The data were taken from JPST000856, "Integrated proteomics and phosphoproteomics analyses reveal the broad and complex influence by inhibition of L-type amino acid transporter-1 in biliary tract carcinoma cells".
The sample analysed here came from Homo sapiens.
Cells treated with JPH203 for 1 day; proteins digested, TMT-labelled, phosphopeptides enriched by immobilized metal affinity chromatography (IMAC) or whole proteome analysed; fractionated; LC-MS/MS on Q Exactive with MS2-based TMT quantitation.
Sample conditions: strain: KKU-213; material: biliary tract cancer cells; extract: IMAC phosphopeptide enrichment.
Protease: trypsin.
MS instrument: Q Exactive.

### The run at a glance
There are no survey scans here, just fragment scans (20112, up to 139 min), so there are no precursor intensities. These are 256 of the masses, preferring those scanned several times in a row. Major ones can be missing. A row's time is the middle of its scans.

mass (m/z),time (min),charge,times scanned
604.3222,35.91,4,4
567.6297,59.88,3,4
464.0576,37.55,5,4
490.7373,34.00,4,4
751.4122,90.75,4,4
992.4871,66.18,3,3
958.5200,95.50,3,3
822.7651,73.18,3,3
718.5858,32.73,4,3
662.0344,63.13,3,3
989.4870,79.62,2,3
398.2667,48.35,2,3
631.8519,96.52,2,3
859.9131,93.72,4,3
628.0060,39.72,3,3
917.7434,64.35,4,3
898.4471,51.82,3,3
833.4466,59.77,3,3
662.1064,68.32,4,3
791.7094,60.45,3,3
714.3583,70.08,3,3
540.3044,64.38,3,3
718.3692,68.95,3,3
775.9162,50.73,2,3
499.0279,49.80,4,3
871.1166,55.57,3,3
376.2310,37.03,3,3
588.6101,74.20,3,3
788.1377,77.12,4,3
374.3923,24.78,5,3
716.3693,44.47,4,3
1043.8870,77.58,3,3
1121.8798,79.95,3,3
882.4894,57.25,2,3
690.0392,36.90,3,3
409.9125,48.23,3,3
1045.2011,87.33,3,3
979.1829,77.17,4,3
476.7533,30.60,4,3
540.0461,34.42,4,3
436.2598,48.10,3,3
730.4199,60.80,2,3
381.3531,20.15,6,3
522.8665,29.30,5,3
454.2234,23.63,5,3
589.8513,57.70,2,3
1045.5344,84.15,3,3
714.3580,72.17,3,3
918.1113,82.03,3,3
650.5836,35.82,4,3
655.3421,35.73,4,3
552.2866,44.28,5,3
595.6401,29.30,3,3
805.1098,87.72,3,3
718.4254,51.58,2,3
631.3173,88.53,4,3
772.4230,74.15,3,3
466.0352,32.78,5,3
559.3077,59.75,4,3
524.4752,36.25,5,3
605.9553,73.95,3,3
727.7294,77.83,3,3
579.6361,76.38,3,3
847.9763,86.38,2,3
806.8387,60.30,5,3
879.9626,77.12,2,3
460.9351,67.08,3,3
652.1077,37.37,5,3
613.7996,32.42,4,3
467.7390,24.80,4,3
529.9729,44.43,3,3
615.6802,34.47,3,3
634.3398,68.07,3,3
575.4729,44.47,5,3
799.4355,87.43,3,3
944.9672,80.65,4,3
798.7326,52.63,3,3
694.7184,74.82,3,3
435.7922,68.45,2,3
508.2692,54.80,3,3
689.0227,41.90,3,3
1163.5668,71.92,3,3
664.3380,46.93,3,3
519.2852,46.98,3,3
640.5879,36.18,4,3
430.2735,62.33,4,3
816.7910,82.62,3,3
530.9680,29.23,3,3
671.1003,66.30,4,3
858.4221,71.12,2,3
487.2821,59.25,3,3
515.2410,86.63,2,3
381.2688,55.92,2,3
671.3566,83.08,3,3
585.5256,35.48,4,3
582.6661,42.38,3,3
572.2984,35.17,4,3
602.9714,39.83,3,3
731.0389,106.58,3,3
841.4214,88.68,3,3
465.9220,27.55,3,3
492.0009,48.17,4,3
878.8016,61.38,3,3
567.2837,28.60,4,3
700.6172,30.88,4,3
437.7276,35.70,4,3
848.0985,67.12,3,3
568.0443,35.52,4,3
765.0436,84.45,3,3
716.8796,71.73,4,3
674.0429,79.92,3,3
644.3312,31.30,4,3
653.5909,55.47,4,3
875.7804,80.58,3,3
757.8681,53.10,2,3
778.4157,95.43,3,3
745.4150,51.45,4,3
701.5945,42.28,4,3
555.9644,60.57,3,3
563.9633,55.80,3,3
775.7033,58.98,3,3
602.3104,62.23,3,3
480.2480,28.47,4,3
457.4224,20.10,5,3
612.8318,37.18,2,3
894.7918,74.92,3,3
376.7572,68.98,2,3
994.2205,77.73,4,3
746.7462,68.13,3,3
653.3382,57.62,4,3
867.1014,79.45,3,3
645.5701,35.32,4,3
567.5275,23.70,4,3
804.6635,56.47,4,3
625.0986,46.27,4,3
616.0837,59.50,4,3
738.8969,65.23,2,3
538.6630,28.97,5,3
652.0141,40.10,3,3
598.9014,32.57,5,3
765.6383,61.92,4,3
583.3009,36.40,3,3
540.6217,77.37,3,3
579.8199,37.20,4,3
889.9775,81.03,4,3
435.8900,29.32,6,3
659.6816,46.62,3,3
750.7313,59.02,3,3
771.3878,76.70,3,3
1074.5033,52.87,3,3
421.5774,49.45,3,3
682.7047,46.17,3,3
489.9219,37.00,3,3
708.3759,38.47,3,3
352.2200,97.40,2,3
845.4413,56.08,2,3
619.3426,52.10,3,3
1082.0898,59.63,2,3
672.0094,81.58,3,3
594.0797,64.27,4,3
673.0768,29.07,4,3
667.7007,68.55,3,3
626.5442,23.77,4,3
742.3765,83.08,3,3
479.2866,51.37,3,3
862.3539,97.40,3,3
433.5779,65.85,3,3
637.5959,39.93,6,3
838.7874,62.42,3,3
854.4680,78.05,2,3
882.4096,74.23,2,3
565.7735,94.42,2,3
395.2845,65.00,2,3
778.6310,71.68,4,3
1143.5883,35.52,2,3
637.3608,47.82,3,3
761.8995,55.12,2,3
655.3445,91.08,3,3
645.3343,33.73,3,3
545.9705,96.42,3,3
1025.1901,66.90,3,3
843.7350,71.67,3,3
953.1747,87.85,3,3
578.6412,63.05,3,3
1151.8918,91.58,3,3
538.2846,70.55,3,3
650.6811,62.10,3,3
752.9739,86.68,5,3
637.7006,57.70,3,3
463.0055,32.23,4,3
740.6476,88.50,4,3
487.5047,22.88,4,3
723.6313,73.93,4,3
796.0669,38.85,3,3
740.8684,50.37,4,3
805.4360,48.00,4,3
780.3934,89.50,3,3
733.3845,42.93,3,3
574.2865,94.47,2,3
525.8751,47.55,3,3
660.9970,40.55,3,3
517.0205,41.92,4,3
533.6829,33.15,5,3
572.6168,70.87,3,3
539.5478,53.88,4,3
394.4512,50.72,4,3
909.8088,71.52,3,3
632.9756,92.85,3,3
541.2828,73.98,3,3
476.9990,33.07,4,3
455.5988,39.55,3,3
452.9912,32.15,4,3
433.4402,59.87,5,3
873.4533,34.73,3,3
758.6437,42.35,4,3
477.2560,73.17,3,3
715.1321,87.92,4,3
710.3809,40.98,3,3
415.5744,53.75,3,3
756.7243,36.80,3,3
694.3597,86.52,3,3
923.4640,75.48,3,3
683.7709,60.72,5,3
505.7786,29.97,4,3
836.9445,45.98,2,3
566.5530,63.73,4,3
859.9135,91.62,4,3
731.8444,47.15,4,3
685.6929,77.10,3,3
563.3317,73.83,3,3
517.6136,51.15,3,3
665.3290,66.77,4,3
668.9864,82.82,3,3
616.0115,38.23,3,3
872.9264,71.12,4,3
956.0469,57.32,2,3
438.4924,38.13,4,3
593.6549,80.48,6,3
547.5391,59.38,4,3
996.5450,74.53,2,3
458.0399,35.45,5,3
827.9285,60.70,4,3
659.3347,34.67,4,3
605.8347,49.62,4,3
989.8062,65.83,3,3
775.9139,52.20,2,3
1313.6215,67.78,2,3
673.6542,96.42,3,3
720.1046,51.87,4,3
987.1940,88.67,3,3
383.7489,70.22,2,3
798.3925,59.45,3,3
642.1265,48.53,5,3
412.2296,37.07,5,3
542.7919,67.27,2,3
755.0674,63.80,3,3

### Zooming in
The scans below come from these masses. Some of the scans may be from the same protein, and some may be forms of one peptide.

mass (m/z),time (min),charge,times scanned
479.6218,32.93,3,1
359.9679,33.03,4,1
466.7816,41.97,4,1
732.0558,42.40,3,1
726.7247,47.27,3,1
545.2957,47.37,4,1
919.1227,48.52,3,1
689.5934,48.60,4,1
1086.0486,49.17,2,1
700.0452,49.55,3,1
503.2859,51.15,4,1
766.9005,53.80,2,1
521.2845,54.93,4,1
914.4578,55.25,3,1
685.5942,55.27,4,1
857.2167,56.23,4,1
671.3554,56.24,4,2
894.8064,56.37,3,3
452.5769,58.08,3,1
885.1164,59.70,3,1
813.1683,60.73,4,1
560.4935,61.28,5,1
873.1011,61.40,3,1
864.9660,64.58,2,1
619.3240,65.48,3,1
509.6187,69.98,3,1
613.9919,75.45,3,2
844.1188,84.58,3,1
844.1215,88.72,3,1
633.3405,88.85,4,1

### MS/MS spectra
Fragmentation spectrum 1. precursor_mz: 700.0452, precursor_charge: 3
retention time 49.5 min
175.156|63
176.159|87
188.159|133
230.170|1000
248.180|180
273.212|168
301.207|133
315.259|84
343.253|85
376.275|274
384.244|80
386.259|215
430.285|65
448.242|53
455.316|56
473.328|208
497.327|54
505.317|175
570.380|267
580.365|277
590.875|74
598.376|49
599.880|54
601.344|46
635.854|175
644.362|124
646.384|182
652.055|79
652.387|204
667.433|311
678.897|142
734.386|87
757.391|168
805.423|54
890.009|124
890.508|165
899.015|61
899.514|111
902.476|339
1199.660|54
Fragment matches:
y1 376.275
y2 505.317
y5 734.386
y6 805.423
y7 902.476
y9^2+ 678.897
b1 301.207
b2 448.242
b2-CH4SO 384.244
b3-CH4SO 497.327
b4-H3PO4 644.362
a1 273.212
tag ion 230.170
Proposed peptide: (+229.16)-AM(+15.99)LT(+79.97)PK(+229.16)PAGGDEK(+229.16) - 0.99
Source protein: Proliferation marker protein Ki-67 (MKI67, P46013)

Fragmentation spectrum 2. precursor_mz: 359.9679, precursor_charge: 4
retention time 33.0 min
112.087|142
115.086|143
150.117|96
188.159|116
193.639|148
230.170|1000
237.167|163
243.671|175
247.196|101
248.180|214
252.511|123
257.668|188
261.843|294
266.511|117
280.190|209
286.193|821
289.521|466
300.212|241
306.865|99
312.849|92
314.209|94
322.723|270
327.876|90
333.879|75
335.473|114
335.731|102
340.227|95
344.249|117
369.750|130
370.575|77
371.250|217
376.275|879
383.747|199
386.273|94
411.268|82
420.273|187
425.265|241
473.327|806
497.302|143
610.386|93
Fragment matches:
y1 376.275
y2 473.327
y2^2+ 237.167
b1 386.273
b1^2+ 193.639
b2^2+ 257.668
b3^2+ 314.209
b4^3+ 261.843
b2-NH3 497.302
b3-NH3 610.386
b4-NH3^2+ 383.747
parent-H3PO4^4+ 335.473
imm. R-NH3 112.087
tag ion 230.170
Proposed peptide: (+229.16)-RQLRT(+79.97)PK(+229.16) - 0.99
Source protein: Proliferation marker protein Ki-67 (MKI67, P46013)

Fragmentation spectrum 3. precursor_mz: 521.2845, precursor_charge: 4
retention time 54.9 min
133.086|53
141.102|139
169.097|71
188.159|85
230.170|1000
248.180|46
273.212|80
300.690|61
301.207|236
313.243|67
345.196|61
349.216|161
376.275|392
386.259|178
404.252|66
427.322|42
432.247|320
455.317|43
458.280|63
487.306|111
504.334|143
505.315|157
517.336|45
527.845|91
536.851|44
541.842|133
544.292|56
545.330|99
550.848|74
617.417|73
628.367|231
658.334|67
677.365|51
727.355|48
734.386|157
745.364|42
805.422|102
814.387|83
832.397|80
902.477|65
Against scan 1, this peptide measures about 16.00 Da lighter. Shared peaks include scan 1's b1, y1, y2, y5, y6 and y7. Shifted by that mass: scan 1's b2 to 432.247.
Fragment matches:
y1 376.275
y2 505.315
y4 677.365
y5 734.386
y6 805.422
y7 902.477
b1 301.207
b2 432.247
b3 545.330
y2-H2O 487.306
b4-H3PO4 628.367
b6-H3PO4^2+ 541.842
a1 273.212
a2 404.252
a3 517.336
PA-CO internal 141.102
PA internal 169.097
PK(+229.16)-CO internal 427.322
PK(+229.16) internal 455.317
tag ion 230.170
Proposed peptide: (+229.16)-AMLT(+79.97)PK(+229.16)PAGGDEK(+229.16) - 0.90
Source protein: Proliferation marker protein Ki-67 (MKI67, P46013)

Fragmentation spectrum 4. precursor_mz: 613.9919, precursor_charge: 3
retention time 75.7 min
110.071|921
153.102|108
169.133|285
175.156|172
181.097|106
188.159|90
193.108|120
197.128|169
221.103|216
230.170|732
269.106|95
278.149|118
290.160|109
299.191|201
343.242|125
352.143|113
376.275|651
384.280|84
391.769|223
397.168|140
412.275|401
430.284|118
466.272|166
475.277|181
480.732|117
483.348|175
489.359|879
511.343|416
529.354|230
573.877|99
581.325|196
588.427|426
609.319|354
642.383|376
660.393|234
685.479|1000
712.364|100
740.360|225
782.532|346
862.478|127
Fragment matches:
y1 376.275
y2 489.359
y3 588.427
y4 685.479
y4^2+ 343.242
y5 782.532
y5^2+ 391.769
b1 397.168
b3 609.319
b4 740.360
b2-H3PO4 412.275
b3-H3PO4 511.343
b4-H3PO4 642.383
b6-H3PO4^2+ 480.732
a4 712.364
PV-CO internal 169.133
PV internal 197.128
MH internal 269.106
imm. H 110.071
tag ion 230.170
Proposed peptide: (+229.16)-S(+79.97)LVMHT(+79.97)PPVLK(+229.16) - 0.99
Source protein: Proliferation marker protein Ki-67 (MKI67, P46013)

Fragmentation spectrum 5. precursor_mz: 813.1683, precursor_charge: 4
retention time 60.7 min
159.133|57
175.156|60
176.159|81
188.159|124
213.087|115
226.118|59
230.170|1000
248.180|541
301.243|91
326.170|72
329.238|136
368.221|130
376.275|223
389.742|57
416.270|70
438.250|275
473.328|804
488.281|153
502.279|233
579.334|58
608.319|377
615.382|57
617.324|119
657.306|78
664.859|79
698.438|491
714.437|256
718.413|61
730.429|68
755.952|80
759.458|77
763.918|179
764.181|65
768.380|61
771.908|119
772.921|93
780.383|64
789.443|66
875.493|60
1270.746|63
Fragment matches:
y1 376.275
y2 473.328
y4 698.438
y7^2+ 615.382
y9^2+ 714.437
b1 329.238
b2 416.270
b3 579.334
b4^2+ 368.221
b9^2+ 657.306
y10-H3PO4^2+ 755.952
b4-NH3 718.413
b5-NH3 789.443
b6-H3PO4 875.493
b6-H3PO4^2+ 438.250
b7-H3PO4^2+ 502.279
b10-H3PO4^2+ 664.859
b12-H3PO4^2+ 771.908
a1 301.243
PD internal 213.087
QP internal 226.118
PDL internal 326.170
PTSSK(+229.16) internal 730.429
tag ion 230.170
Proposed peptide: (+229.16)-VSYRAS(+79.97)QPDLVDT(+79.97)PTSSK(+229.16)PQPK(+229.16) picked at isotope +1 - 0.95
Source protein: Proliferation marker protein Ki-67 (MKI67, P46013)

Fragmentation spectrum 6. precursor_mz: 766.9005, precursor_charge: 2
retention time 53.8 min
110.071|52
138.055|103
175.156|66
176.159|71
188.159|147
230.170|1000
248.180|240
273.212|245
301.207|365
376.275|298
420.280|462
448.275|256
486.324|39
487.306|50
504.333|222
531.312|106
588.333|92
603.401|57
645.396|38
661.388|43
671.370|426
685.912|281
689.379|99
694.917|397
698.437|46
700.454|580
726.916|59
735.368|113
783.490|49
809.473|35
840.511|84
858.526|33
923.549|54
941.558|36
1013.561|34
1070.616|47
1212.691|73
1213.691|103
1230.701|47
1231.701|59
Fragment matches:
y1 376.275
y2 504.333
y3 603.401
y4 700.454
b1 301.207
b2 448.275
y2-H2O 486.324
y2-NH3 487.306
y5-H3PO4 783.490
y6-H3PO4 840.511
b3-CH4SO 531.312
b4-CH4SO 588.333
b5-H3PO4 735.368
a1 273.212
a2 420.280
tag ion 230.170
Proposed peptide: (+229.16)-AFM(+15.99)GT(+79.97)PVQK(+229.16) - 0.99
Source protein: Proliferation marker protein Ki-67 (MKI67, P46013)

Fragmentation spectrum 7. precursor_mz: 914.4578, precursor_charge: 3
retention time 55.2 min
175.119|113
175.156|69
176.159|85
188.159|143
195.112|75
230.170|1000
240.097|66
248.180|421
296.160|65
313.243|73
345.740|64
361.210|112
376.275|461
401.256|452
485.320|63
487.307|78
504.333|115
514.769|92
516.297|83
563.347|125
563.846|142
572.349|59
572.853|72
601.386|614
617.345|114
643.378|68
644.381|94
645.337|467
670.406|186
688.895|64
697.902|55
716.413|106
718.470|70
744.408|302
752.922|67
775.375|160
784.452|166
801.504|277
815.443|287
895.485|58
Fragment matches:
y1 376.275
y2 504.333
y3 601.386
b1 361.210
b2 718.470
y2-NH3 487.307
y4-H3PO4 670.406
y5-H3PO4 784.452
b3-H3PO4 801.504
b3-H3PO4^2+ 401.256
b6-H3PO4^2+ 563.347
tag ion 230.170
b6-H3PO4^2+ isotope 563.846
Proposed peptide: (+229.16)-MK(+229.16)T(+79.97)PVQYSQQQNS(+79.97)PQK(+229.16) picked at isotope +2 - 0.85
Source protein: Proliferation marker protein Ki-67 (MKI67, P46013)

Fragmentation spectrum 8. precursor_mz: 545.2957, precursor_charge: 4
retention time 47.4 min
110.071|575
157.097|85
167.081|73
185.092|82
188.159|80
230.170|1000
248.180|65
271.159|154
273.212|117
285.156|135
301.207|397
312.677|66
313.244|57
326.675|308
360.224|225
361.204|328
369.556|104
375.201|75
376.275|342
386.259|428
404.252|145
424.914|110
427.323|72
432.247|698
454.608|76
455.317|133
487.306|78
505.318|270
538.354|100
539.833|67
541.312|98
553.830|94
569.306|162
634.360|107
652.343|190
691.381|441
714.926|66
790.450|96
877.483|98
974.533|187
Fragment matches:
y1 376.275
y2 505.318
y3 634.360
y4 691.381
y5 790.450
y6 877.483
y7 974.533
y9^2+ 714.926
b1 301.207
b2 432.247
b3 569.306
b3^2+ 285.156
y2-H2O 487.306
b4-H3PO4 652.343
b4-H3PO4^2+ 326.675
b5-H3PO4^2+ 375.201
b6-H3PO4^2+ 553.830
a1 273.212
a2 404.252
a3 541.312
VG internal 157.097
PS-H2O internal 167.081
PS internal 185.092
PK(+229.16)-CO internal 427.323
PK(+229.16) internal 455.317
imm. H 110.071
tag ion 230.170
Proposed peptide: (+229.16)-AMHT(+79.97)PK(+229.16)PSVGEEK(+229.16) - 0.99
Source protein: Proliferation marker protein Ki-67 (MKI67, P46013)

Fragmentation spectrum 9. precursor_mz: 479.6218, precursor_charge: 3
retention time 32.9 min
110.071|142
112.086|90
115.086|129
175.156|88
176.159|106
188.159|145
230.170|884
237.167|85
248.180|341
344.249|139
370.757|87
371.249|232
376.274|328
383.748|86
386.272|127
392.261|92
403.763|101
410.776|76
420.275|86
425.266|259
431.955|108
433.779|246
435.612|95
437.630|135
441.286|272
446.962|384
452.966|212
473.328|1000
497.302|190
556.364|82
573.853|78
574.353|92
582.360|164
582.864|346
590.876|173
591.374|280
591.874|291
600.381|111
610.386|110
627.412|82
Same neutral mass as scan 2, at another charge and at about the same time. Recurring here: scan 2's b1, y1, y2 and y2^2+.
Fragment matches:
y1 376.274
y2 473.328
y2^2+ 237.167
b1 386.272
b3 627.412
b4^2+ 392.261
y3-H3PO4 556.364
b2-NH3 497.302
b3-NH3 610.386
b4-NH3^2+ 383.748
b5-H3PO4^2+ 433.779
parent-H3PO4^3+ 446.962
imm. R-NH3 112.086
tag ion 230.170
Proposed peptide: (+229.16)-RQLRT(+79.97)PK(+229.16) - 0.99
Source protein: Proliferation marker protein Ki-67 (MKI67, P46013)

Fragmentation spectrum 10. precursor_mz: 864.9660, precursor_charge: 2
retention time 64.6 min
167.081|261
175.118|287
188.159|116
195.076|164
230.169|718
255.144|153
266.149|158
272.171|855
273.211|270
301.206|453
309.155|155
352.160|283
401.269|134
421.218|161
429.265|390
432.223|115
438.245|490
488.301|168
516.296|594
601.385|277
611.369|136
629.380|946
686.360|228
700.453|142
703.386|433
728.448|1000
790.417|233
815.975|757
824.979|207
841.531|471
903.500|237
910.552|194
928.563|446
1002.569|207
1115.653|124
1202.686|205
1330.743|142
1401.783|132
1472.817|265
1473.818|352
Fragment matches:
y1 175.118
y2 272.171
b1 301.206
b2 429.265
b3 516.296
b4 629.380
b5 728.448
b6 841.531
b7 928.563
y2-NH3 255.144
y4-H3PO4 438.245
y7-H3PO4 703.386
y8-H3PO4 790.417
y9-H3PO4 903.500
y10-H3PO4 1002.569
y11-H3PO4 1115.653
y12-H3PO4 1202.686
y13-H3PO4 1330.743
b4-H2O 611.369
b7-H2O 910.552
a1 273.211
a2 401.269
a3 488.301
a4 601.385
a5 700.453
parent-H3PO4^2+ 815.975
PPA internal 266.149
tag ion 230.169
Proposed peptide: (+229.16)-AQSLVISPPAPS(+79.97)PR - 0.99
Source protein: Proliferation marker protein Ki-67 (MKI67, P46013)

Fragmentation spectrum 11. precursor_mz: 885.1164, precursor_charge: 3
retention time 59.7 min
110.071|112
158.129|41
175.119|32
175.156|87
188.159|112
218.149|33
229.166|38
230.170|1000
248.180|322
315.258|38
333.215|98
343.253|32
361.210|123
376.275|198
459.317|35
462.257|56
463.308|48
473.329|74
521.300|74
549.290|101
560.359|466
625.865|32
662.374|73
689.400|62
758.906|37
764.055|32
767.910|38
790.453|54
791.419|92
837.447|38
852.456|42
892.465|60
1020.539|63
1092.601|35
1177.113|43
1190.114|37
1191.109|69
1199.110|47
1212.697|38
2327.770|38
Fragment matches:
y1 376.275
y2 463.308
y3 560.359
y4 689.400
y5 790.453
y7 1020.539
b1 361.210
b2 462.257
b3 549.290
b4 662.374
b5 791.419
b6 892.465
b10-H3PO4^2+ 767.910
a1 333.215
a3 521.300
tag ion 230.170
Proposed peptide: (+229.16)-MTSLETK(+229.16)TS(+79.97)DTETEPSK(+229.16) picked at isotope +1 - 0.55; or (+229.16)-MTSLETK(+229.16)T(+79.97)SDTETEPSK(+229.16) picked at isotope +1 - 0.40
Same sequence; the site is what is uncertain.
Source protein: Proliferation marker protein Ki-67 (MKI67, P46013)

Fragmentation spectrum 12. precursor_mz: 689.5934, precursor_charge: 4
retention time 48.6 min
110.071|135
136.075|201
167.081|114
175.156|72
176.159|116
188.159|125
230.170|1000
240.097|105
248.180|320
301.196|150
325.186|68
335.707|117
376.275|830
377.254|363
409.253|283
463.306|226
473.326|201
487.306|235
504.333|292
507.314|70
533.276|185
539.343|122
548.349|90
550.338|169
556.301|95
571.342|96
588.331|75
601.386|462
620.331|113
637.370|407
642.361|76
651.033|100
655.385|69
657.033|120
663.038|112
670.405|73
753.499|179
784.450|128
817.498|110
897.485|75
Fragment matches:
y1 376.275
y2 504.333
y3 601.386
y3^2+ 301.196
b5^2+ 556.301
b6^2+ 620.331
y2-NH3 487.306
y4-H3PO4 670.405
y4-H3PO4^2+ 335.707
y5-H3PO4 784.450
b3-H3PO4 817.498
b3-H3PO4^2+ 409.253
b5-H3PO4^2+ 507.314
b6-H3PO4^2+ 571.342
PVQ internal 325.186
imm. Y 136.075
tag ion 230.170
Proposed peptide: (+229.16)-M(+15.99)K(+229.16)T(+79.97)PVQYSQQQNS(+79.97)PQK(+229.16) - 0.99
Source protein: Proliferation marker protein Ki-67 (MKI67, P46013)

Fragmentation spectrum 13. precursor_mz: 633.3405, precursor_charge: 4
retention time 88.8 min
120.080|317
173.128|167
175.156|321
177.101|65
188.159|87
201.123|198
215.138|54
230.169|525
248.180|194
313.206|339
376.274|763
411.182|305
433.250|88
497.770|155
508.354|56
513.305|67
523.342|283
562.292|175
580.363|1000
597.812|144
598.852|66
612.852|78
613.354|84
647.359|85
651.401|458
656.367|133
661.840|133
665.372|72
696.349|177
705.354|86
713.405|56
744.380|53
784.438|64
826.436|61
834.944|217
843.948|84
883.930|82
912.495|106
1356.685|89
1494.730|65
Fragment matches:
y1 376.274
y2 523.342
y3 580.363
y4 651.401
b1 411.182
b3^2+ 433.250
b4^2+ 497.770
b5^2+ 562.292
b6^2+ 597.812
b7^2+ 661.840
b8^2+ 705.354
b11^2+ 883.930
b5-H3PO4^2+ 513.305
b7-H3PO4^2+ 612.852
b8-H3PO4^2+ 656.367
b8-H2O^2+ 696.349
b11-H3PO4^2+ 834.944
SL-CO internal 173.128
SL internal 201.123
PK(+229.16)EE internal 713.405
PK(+229.16)EEA internal 784.438
PK(+229.16)EEAQ internal 912.495
imm. F 120.080
tag ion 230.169
b7-H3PO4^2+ isotope 613.354
Proposed peptide: (+229.16)-T(+79.97)PK(+229.16)EEAQSLEDLAGFK(+229.16) - 0.99
Source protein: Proliferation marker protein Ki-67 (MKI67, P46013)

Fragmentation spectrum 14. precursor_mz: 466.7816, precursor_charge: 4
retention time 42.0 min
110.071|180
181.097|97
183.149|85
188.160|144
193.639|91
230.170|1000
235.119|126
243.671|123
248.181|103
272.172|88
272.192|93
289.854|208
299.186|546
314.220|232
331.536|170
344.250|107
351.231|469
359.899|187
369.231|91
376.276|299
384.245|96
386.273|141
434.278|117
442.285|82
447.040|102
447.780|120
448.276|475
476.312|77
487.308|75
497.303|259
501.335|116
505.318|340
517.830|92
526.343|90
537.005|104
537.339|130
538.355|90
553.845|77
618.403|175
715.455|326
Fragment matches:
y1 376.276
y2 505.318
y3 618.403
y4 715.455
b1 386.273
b1^2+ 193.639
y2-H2O 487.308
b2-NH3 497.303
b4-NH3^2+ 476.312
b5-H3PO4^2+ 526.343
parent-H3PO4^4+ 442.285
tag ion 230.170
Proposed peptide: (+229.16)-RQPK(+229.16)T(+79.97)PLEK(+229.16) - 0.99
Source protein: Proliferation marker protein Ki-67 (MKI67, P46013)

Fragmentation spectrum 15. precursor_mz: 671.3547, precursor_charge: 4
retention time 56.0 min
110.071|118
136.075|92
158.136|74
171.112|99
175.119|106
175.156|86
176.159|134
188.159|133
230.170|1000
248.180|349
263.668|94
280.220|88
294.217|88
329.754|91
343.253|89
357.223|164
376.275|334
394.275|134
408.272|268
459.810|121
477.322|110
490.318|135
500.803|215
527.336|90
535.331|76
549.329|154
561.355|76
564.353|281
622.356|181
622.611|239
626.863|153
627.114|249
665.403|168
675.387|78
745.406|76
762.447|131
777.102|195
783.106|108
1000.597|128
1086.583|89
Fragment matches:
y1 376.275
y2 477.322
y3 564.353
y4 665.403
y5 762.447
b1 343.253
b5-H3PO4 1000.597
b5-H3PO4^2+ 500.803
b6-H3PO4^2+ 549.329
tag ion 230.170
Proposed peptide: (+229.16)-IAC(+57.02)K(+229.16)S(+79.97)PPPESVDTPTSTK(+229.16) - 0.90
Source protein: Proliferation marker protein Ki-67 (MKI67, P46013)

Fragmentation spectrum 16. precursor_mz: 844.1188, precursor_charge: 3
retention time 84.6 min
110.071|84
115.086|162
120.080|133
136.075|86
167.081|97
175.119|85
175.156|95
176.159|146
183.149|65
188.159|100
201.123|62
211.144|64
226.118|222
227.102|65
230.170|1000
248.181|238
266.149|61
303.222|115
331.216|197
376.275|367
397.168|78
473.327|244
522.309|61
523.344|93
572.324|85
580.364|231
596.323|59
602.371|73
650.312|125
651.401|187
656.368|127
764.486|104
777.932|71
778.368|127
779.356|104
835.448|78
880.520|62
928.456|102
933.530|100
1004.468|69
The same neutral mass as scan 13, in a different charge state, but 4 min earlier. A modification may sit on another residue here, which would move the fragments between the two sites. Recurring here: scan 13's y1, y2, y3 and y4.
Fragment matches:
y1 376.275
y2 523.344
y3 580.364
y4 651.401
y5 764.486
b1 331.216
b5^2+ 522.309
b8-H3PO4^2+ 656.368
a1 303.222
imm. F 120.080
tag ion 230.170
Proposed peptide: (+229.16)-TPK(+229.16)EEAQS(+79.97)LEDLAGFK(+229.16) - 0.99
Source protein: Proliferation marker protein Ki-67 (MKI67, P46013)

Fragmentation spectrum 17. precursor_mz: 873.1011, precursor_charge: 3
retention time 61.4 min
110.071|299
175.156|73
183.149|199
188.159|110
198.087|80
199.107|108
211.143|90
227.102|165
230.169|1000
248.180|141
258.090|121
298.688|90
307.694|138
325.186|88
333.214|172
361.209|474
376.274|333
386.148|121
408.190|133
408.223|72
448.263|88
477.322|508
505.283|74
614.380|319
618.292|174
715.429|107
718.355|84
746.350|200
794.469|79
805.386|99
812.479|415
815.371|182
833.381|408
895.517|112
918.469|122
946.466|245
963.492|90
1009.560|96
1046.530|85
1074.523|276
Fragment matches:
y1 376.274
y2 477.322
y3 614.380
y3^2+ 307.694
y4 715.429
y5 812.479
b1 361.209
b3 618.292
b4 746.350
b5 833.381
b6 946.466
b7 1074.523
y3-H2O^2+ 298.688
y5-H2O 794.469
y6-H3PO4 895.517
y6-H3PO4^2+ 448.263
y7-H3PO4 1009.560
y7-H3PO4^2+ 505.283
b5-H2O 815.371
a1 333.214
a4 718.355
a5 805.386
a6 918.469
a7 1046.530
PI-CO internal 183.149
PT internal 199.107
PI internal 211.143
PE internal 227.102
PC(+57.02) internal 258.090
PIN internal 325.186
PC(+57.02)Q internal 386.148
imm. H 110.071
tag ion 230.169
Proposed peptide: (+229.16)-MPC(+57.02)QSLQPEPINT(+79.97)PTHTK(+229.16) - 0.99
Source protein: Proliferation marker protein Ki-67 (MKI67, P46013)

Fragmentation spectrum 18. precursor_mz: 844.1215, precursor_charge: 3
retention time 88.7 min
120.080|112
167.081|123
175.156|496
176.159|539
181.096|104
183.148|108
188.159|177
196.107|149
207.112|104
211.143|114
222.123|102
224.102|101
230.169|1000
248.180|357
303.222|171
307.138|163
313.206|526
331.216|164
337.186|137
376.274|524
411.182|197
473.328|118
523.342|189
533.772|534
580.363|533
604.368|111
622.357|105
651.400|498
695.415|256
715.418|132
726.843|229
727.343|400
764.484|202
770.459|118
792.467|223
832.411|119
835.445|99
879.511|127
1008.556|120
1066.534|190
The same precursor as scan 16, but 4 min later. A modification may sit on another residue here, which would move the fragments between the two sites. Recurring here: scan 16's y1, y2, y3, y4 and y5.
Fragment matches:
y1 376.274
y2 523.342
y3 580.363
y4 651.400
y5 764.484
y6 879.511
y7 1008.556
b1 411.182
imm. F 120.080
tag ion 230.169
Proposed peptide: (+229.16)-T(+79.97)PK(+229.16)EEAQSLEDLAGFK(+229.16) - 0.75; or (+229.16)-TPK(+229.16)EEAQS(+79.97)LEDLAGFK(+229.16) - 0.25
Same sequence; the site is what is uncertain.
Source protein: Proliferation marker protein Ki-67 (MKI67, P46013)

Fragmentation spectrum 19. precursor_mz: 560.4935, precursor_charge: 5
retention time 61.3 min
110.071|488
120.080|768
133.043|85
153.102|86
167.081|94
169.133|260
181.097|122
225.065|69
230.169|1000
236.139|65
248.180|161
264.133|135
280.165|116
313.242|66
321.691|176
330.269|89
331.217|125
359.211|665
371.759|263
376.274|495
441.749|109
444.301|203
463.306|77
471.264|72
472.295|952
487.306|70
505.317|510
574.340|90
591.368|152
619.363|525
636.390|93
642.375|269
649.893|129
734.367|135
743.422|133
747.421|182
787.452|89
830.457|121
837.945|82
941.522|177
Fragment matches:
y1 376.274
y2 505.317
y3 642.375
y3^2+ 321.691
y4 743.422
y6 941.522
y6^2+ 471.264
y7^2+ 649.893
y10^2+ 837.945
b1 359.211
b2 472.295
b3 619.363
b4 747.421
y2-H2O 487.306
b5-H3PO4 830.457
a1 331.217
a2 444.301
a3 591.368
TDK(+229.16) internal 574.340
C(+57.02)TDK(+229.16) internal 734.367
imm. H 110.071
imm. F 120.080
imm. C(cam) 133.043
tag ion 230.169
Proposed peptide: (+229.16)-ELFQT(+79.97)PVC(+57.02)TDK(+229.16)PTTHEK(+229.16) - 0.98
Source protein: Proliferation marker protein Ki-67 (MKI67, P46013)

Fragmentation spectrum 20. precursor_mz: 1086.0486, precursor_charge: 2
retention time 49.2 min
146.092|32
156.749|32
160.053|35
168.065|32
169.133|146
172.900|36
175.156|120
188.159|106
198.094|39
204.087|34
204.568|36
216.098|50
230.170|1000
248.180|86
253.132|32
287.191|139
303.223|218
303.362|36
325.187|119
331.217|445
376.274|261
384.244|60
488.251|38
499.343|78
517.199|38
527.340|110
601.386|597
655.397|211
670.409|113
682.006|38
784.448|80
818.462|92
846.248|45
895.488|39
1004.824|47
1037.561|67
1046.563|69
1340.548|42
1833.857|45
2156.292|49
Fragment matches:
y1 376.274
y3 601.386
b1 331.217
b3 527.340
b4 655.397
b5 818.462
y4-H3PO4 670.409
y5-H3PO4 784.448
a1 303.223
a3 499.343
SQ internal 216.098
PVQ internal 325.187
PVQY internal 488.251
tag ion 230.170
Proposed peptide: (+229.16)-TPVQYSQQQNS(+79.97)PQK(+229.16) - 0.99
Source protein: Proliferation marker protein Ki-67 (MKI67, P46013)

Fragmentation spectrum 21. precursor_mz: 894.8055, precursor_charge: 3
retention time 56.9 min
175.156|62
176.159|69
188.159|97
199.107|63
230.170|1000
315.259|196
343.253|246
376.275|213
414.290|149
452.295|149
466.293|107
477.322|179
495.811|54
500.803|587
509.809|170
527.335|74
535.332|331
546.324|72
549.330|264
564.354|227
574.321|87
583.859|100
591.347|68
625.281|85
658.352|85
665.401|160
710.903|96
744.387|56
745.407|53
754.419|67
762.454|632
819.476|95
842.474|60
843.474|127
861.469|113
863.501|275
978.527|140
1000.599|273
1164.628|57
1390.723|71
The same neutral mass as scan 15, at another charge. Recurring here: that scan's b1, y1, y2, y3, y4 and y5.
Fragment matches:
y1 376.275
y2 477.322
y3 564.354
y4 665.401
y5 762.454
y6 863.501
y7 978.527
y9 1164.628
y11 1390.723
y12^2+ 744.387
b1 343.253
b2 414.290
b3 574.321
b4^2+ 466.293
b5-H3PO4 1000.599
b5-H3PO4^2+ 500.803
b6-H3PO4^2+ 549.330
b9-H3PO4^2+ 710.903
b10-H3PO4^2+ 754.419
b12-H3PO4^2+ 861.469
a1 315.259
a3 546.324
TP internal 199.107
PPESVD internal 625.281
tag ion 230.170
Proposed peptide: (+229.16)-IAC(+57.02)K(+229.16)S(+79.97)PPPESVDTPTSTK(+229.16) - 0.99
Source protein: Proliferation marker protein Ki-67 (MKI67, P46013)

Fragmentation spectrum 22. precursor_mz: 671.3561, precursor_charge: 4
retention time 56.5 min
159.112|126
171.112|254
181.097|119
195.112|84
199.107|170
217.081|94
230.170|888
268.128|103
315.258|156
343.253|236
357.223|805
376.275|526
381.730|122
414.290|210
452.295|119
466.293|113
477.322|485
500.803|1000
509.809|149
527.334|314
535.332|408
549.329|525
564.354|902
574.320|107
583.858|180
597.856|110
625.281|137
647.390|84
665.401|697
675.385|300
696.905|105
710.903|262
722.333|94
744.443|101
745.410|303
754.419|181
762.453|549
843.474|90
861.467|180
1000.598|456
Same neutral mass as scan 21, at another charge and at about the same time. The peaks in common include that scan's b2, b3, b4^2+, y1, y2, y3, y4 and y5.
Fragment matches:
y1 376.275
y2 477.322
y3 564.354
y4 665.401
y5 762.453
y5^2+ 381.730
b1 343.253
b2 414.290
b3 574.320
b4^2+ 466.293
y4-H2O 647.390
y5-H2O 744.443
b5-H3PO4 1000.598
b5-H3PO4^2+ 500.803
b6-H3PO4^2+ 549.329
b7-H3PO4^2+ 597.856
b9-H3PO4^2+ 710.903
b10-H3PO4^2+ 754.419
b12-H3PO4^2+ 861.467
a1 315.258
TP-CO internal 171.112
TP-H2O internal 181.097
PP internal 195.112
TP internal 199.107
ES internal 217.081
PPESVD internal 625.281
tag ion 230.170
Proposed peptide: (+229.16)-IAC(+57.02)K(+229.16)S(+79.97)PPPESVDTPTSTK(+229.16) - 0.99
Source protein: Proliferation marker protein Ki-67 (MKI67, P46013)

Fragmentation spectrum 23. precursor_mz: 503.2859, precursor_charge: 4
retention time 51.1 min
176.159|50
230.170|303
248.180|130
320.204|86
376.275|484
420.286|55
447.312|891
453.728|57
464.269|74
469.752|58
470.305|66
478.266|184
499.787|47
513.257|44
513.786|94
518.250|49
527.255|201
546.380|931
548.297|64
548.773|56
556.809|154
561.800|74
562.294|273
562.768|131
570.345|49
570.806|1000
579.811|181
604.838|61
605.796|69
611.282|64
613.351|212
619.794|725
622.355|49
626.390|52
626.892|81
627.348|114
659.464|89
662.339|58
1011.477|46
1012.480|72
Fragment matches:
y1 376.275
y2 447.312
y3 546.380
y4 659.464
b7^2+ 527.255
b8^2+ 562.768
b9^2+ 619.794
b6-H2O^2+ 453.728
b7-H3PO4^2+ 478.266
b7-H2O^2+ 518.250
b8-H3PO4^2+ 513.786
b9-H3PO4^2+ 570.806
b9-NH3^2+ 611.282
b10-H3PO4^2+ 627.348
tag ion 230.170
Proposed peptide: (+229.16)-RRS(+79.97)GASEANLIVAK(+229.16) - 0.75; or (+229.16)-RRSGAS(+79.97)EANLIVAK(+229.16) - 0.20
Same sequence; the site is what is uncertain.
Source protein: Proliferation marker protein Ki-67 (MKI67, P46013)

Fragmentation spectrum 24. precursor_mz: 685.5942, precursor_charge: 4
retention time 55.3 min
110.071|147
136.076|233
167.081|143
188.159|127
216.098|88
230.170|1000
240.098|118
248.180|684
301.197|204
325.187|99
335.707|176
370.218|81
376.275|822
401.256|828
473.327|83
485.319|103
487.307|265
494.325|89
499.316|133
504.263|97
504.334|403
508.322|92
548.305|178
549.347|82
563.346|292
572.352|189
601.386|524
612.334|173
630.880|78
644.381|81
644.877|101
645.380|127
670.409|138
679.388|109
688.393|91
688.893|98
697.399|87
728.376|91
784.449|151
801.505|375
Relative to scan 12, this peptide measures about 16.00 Da lighter. The peaks in common include that scan's y1, y2, y3 and y3^2+. Moved by the same mass, divided by the ion's charge: that scan's b5^2+ to 548.305, b6^2+ to 612.334.
Fragment matches:
y1 376.275
y2 504.334
y3 601.386
y3^2+ 301.197
b5^2+ 548.305
b6^2+ 612.334
y2-NH3 487.307
y4-H3PO4 670.409
y4-H3PO4^2+ 335.707
y5-H3PO4 784.449
b3-H3PO4 801.505
b3-H3PO4^2+ 401.256
b5-H3PO4^2+ 499.316
b6-H3PO4^2+ 563.346
b7-H3PO4^2+ 644.877
b8-H3PO4^2+ 688.393
b8-H2O^2+ 728.376
SQ internal 216.098
PVQ internal 325.187
imm. Y 136.076
tag ion 230.170
b7-H3PO4^2+ isotope 645.380
b8-H3PO4^2+ isotope 688.893
Proposed peptide: (+229.16)-MK(+229.16)T(+79.97)PVQYSQQQNS(+79.97)PQK(+229.16) - 0.99
Source protein: Proliferation marker protein Ki-67 (MKI67, P46013)

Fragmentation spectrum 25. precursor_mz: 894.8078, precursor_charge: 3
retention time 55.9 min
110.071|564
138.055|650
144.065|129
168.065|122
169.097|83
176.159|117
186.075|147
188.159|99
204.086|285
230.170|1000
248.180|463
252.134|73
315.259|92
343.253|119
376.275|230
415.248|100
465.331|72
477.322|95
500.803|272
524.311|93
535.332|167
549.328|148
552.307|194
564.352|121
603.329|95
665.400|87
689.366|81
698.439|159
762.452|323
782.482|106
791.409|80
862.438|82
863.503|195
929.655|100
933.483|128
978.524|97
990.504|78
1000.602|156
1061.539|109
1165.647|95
The same neutral mass as scan 22, at another charge. The peaks in common include that scan's b1, y1, y2, y3, y4 and y5.
Fragment matches:
y1 376.275
y2 477.322
y3 564.352
y4 665.400
y5 762.452
y6 863.503
y7 978.524
b1 343.253
b5-H3PO4 1000.602
b5-H3PO4^2+ 500.803
b6-H3PO4^2+ 549.328
a1 315.259
tag ion 230.170
Proposed peptide: (+229.16)-IAC(+57.02)K(+229.16)S(+79.97)PPPESVDTPTSTK(+229.16) - 0.99
Source protein: Proliferation marker protein Ki-67 (MKI67, P46013)

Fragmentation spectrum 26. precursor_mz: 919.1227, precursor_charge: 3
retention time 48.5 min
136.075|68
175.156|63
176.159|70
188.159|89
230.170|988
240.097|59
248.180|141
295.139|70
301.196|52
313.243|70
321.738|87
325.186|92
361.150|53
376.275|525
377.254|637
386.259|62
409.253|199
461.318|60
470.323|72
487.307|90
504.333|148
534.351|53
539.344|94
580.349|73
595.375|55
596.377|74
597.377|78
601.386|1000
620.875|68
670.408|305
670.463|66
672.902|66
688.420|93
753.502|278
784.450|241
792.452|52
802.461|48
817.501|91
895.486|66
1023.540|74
The same neutral mass as scan 12, in a different charge state and at about the same time. Recurring here: that scan's y1, y2, y3 and y3^2+.
Fragment matches:
y1 376.275
y2 504.333
y3 601.386
y3^2+ 301.196
y2-NH3 487.307
y4-H3PO4 670.408
y5-H3PO4 784.450
b2-CH4SO 670.463
b3-H3PO4 817.501
b3-H3PO4^2+ 409.253
PVQ internal 325.186
imm. Y 136.075
tag ion 230.170
Proposed peptide: (+229.16)-M(+15.99)K(+229.16)T(+79.97)PVQYSQQQNS(+79.97)PQK(+229.16) - 0.50; or (+229.16)-M(+15.99)K(+229.16)T(+79.97)PVQYS(+79.97)QQQNSPQK(+229.16) - 0.20; or (+229.16)-M(+15.99)K(+229.16)T(+79.97)PVQY(+79.97)SQQQNSPQK(+229.16) - 0.15
Same sequence; the site is what is uncertain.
Source protein: Proliferation marker protein Ki-67 (MKI67, P46013)

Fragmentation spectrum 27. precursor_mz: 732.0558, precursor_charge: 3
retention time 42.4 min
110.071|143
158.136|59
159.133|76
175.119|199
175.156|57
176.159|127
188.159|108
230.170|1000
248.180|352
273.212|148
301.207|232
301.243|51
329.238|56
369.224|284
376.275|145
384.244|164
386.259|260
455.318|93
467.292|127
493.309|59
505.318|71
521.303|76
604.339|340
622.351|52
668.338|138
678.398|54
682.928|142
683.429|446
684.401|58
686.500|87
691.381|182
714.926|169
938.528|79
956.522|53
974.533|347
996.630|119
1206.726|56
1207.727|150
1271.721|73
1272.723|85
Against scan 8, the neutral mass is about 15.99 Da heavier. Shared peaks include scan 8's b1, y1, y2, y4, y7 and y9^2+.
Fragment matches:
y1 376.275
y2 505.318
y4 691.381
y7 974.533
y9^2+ 714.926
b1 301.207
y7-H2O 956.522
b2-CH4SO 384.244
b3-CH4SO 521.303
b4-H3PO4 668.338
a1 273.212
imm. H 110.071
tag ion 230.170
Proposed peptide: (+229.16)-AM(+15.99)HT(+79.97)PK(+229.16)PSVGEEK(+229.16) - 0.99
Source protein: Proliferation marker protein Ki-67 (MKI67, P46013)

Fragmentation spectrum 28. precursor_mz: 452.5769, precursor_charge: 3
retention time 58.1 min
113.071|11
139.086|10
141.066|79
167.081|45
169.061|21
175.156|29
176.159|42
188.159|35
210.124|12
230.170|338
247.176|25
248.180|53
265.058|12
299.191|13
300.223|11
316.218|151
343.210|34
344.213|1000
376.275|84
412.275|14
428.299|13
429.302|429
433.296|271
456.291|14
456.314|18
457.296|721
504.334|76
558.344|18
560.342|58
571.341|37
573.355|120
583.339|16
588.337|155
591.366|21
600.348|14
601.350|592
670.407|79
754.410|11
Fragment matches:
y1 376.275
y2 433.296
y3 504.334
b1 344.213
b2 457.296
b3 588.337
y4-H3PO4 573.355
y5-H3PO4 670.407
b5-H3PO4 754.410
a1 316.218
a2 429.302
a3 560.342
PS(+79.97) internal 265.058
tag ion 230.170
Proposed peptide: (+229.16)-NLMPS(+79.97)AGK(+229.16) - 0.99
Source protein: Proliferation marker protein Ki-67 (MKI67, P46013)

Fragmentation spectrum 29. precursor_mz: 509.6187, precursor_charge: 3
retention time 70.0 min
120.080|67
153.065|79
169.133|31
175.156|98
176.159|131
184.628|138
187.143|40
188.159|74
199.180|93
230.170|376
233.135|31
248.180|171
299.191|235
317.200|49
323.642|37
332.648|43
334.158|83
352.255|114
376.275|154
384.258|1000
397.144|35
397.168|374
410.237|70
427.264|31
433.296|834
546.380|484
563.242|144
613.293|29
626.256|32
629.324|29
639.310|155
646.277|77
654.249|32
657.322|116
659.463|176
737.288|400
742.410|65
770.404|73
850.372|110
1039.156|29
Fragment matches:
y1 376.275
y2 433.296
y3 546.380
y4 659.463
b1 397.168
b3 654.249
b4-H3PO4 657.322
b4-H2O 737.288
b5-H3PO4 770.404
b5-H2O 850.372
a3 626.256
tag ion 230.170
Proposed peptide: (+229.16)-S(+79.97)PC(+57.02)TIIIGK(+229.16) - 0.99
Source protein: Proliferation marker protein Ki-67 (MKI67, P46013)

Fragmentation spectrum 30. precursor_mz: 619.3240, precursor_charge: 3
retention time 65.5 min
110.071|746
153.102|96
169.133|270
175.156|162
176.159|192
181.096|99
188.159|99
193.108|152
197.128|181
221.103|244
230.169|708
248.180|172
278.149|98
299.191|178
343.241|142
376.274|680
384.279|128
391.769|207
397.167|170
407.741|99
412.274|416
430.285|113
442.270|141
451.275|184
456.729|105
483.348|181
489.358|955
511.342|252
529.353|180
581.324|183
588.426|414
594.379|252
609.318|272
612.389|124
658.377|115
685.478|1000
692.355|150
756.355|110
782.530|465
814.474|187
Compared with scan 4, this peptide measures about 16.00 Da heavier. The peaks in common include scan 4's b3, y1, y2, y3, y4, y4^2+, y5 and y5^2+. Moved by the same mass: that scan's b4 to 756.355.
Fragment matches:
y1 376.274
y2 489.358
y3 588.426
y4 685.478
y4^2+ 343.241
y5 782.530
y5^2+ 391.769
b1 397.167
b3 609.318
b4 756.355
b2-H3PO4 412.274
b3-H3PO4 511.342
b4-H3PO4 658.377
b4-CH4SO 692.355
a3 581.324
PV-CO internal 169.133
PV internal 197.128
imm. H 110.071
tag ion 230.169
Proposed peptide: (+229.16)-S(+79.97)LVM(+15.99)HT(+79.97)PPVLK(+229.16) - 0.99
Source protein: Proliferation marker protein Ki-67 (MKI67, P46013)

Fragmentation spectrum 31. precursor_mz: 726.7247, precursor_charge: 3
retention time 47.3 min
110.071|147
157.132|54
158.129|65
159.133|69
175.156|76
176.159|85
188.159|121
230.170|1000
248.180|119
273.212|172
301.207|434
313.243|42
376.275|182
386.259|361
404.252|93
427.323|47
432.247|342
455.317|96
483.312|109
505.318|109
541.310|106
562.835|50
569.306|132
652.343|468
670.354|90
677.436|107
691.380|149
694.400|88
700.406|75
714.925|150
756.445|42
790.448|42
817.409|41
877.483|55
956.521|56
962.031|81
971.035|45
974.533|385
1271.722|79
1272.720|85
The same neutral mass as scan 8, at another charge and at about the same time. The peaks in common include that scan's b3, y1, y2, y4, y5, y6, y7 and y9^2+.
Fragment matches:
y1 376.275
y2 505.318
y4 691.380
y5 790.448
y6 877.483
y7 974.533
y9^2+ 714.925
b1 301.207
b2 432.247
b3 569.306
y7-H2O 956.521
y10-H3PO4^2+ 756.445
b4-H3PO4 652.343
a1 273.212
a2 404.252
a3 541.310
PK(+229.16)-CO internal 427.323
PK(+229.16) internal 455.317
imm. H 110.071
tag ion 230.170
Proposed peptide: (+229.16)-AMHT(+79.97)PK(+229.16)PSVGEEK(+229.16) - 0.99
Source protein: Proliferation marker protein Ki-67 (MKI67, P46013)

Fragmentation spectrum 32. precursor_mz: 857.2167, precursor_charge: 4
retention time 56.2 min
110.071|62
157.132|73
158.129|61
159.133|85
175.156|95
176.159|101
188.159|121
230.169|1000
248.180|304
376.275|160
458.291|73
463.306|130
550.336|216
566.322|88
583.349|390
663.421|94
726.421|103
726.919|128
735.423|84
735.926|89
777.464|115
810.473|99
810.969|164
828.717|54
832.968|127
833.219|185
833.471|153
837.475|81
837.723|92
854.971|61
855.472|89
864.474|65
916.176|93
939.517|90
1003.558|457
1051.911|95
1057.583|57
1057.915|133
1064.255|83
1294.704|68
Fragment matches:
y1 376.275
y2 463.306
y3 550.336
y4 663.421
y5 777.464
y7 1003.558
y11^2+ 810.473
b3-H3PO4 583.349
b9-H3PO4^2+ 726.421
b12-H3PO4^2+ 854.971
tag ion 230.169
b9-H3PO4^2+ isotope 726.919
y11^2+ isotope 810.969
b12-H3PO4^2+ isotope 855.472
Proposed peptide: (+229.16)-NRT(+79.97)PAK(+229.16)VEDAADSATK(+229.16)PENLSSK(+229.16) - 0.90
Source protein: Proliferation marker protein Ki-67 (MKI67, P46013)

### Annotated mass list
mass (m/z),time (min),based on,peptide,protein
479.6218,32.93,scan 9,(+229.16)-RQLRT(+79.97)PK(+229.16),MKI67
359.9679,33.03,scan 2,(+229.16)-RQLRT(+79.97)PK(+229.16),MKI67
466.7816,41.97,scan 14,(+229.16)-RQPK(+229.16)T(+79.97)PLEK(+229.16),MKI67
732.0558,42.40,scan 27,(+229.16)-AM(+15.99)HT(+79.97)PK(+229.16)PSVGEEK(+229.16),MKI67
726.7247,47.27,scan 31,(+229.16)-AMHT(+79.97)PK(+229.16)PSVGEEK(+229.16),MKI67
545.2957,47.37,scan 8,(+229.16)-AMHT(+79.97)PK(+229.16)PSVGEEK(+229.16),MKI67
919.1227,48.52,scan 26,(+229.16)-M(+15.99)K(+229.16)T(+79.97)PVQYSQQQNS(+79.97)PQK(+229.16) (site uncertain),MKI67
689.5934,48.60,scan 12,(+229.16)-M(+15.99)K(+229.16)T(+79.97)PVQYSQQQNS(+79.97)PQK(+229.16),MKI67
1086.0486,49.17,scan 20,(+229.16)-TPVQYSQQQNS(+79.97)PQK(+229.16),MKI67
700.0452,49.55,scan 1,(+229.16)-AM(+15.99)LT(+79.97)PK(+229.16)PAGGDEK(+229.16),MKI67
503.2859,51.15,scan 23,(+229.16)-RRS(+79.97)GASEANLIVAK(+229.16) (site uncertain),MKI67
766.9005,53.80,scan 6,(+229.16)-AFM(+15.99)GT(+79.97)PVQK(+229.16),MKI67
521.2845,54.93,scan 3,(+229.16)-AMLT(+79.97)PK(+229.16)PAGGDEK(+229.16),MKI67
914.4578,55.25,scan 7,(+229.16)-MK(+229.16)T(+79.97)PVQYSQQQNS(+79.97)PQK(+229.16) picked at isotope +2,MKI67
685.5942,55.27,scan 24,(+229.16)-MK(+229.16)T(+79.97)PVQYSQQQNS(+79.97)PQK(+229.16),MKI67
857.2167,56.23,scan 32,(+229.16)-NRT(+79.97)PAK(+229.16)VEDAADSATK(+229.16)PENLSSK(+229.16),MKI67
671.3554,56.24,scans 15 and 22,(+229.16)-IAC(+57.02)K(+229.16)S(+79.97)PPPESVDTPTSTK(+229.16),MKI67
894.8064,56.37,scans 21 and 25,(+229.16)-IAC(+57.02)K(+229.16)S(+79.97)PPPESVDTPTSTK(+229.16),MKI67
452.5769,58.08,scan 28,(+229.16)-NLMPS(+79.97)AGK(+229.16),MKI67
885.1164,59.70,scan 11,(+229.16)-MTSLETK(+229.16)TS(+79.97)DTETEPSK(+229.16) picked at isotope +1 (site uncertain),MKI67
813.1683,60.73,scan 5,(+229.16)-VSYRAS(+79.97)QPDLVDT(+79.97)PTSSK(+229.16)PQPK(+229.16) picked at isotope +1,MKI67
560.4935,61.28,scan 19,(+229.16)-ELFQT(+79.97)PVC(+57.02)TDK(+229.16)PTTHEK(+229.16),MKI67
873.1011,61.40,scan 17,(+229.16)-MPC(+57.02)QSLQPEPINT(+79.97)PTHTK(+229.16),MKI67
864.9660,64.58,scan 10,(+229.16)-AQSLVISPPAPS(+79.97)PR,MKI67
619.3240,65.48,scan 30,(+229.16)-S(+79.97)LVM(+15.99)HT(+79.97)PPVLK(+229.16),MKI67
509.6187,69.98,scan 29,(+229.16)-S(+79.97)PC(+57.02)TIIIGK(+229.16),MKI67
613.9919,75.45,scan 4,(+229.16)-S(+79.97)LVMHT(+79.97)PPVLK(+229.16),MKI67
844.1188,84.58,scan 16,(+229.16)-TPK(+229.16)EEAQS(+79.97)LEDLAGFK(+229.16),MKI67
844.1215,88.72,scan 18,(+229.16)-T(+79.97)PK(+229.16)EEAQSLEDLAGFK(+229.16) (site uncertain),MKI67
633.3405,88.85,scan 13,(+229.16)-T(+79.97)PK(+229.16)EEAQSLEDLAGFK(+229.16),MKI67

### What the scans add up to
- Scans 1, 2, 3, 4, 5, 6, 7, 8, 9, 10, 11, 12, 13, 14, 15, 16, 17, 18, 19, 20, 21, 22, 23, 24, 25, 26, 27, 28, 29, 30, 31 and 32: 19 peptides of Proliferation marker protein Ki-67 (MKI67, P46013). These scans cover residues 345-360, 399-421, 538-548, 573-586, 646-659, 713-721, 851-867, 1005-1022, 1091-1106, 1127-1144, 1173-1185, 1189-1197, 1287-1307, 1389-1397, 1472-1488, 1695-1701 and 1735-1756 of its 3256 residues.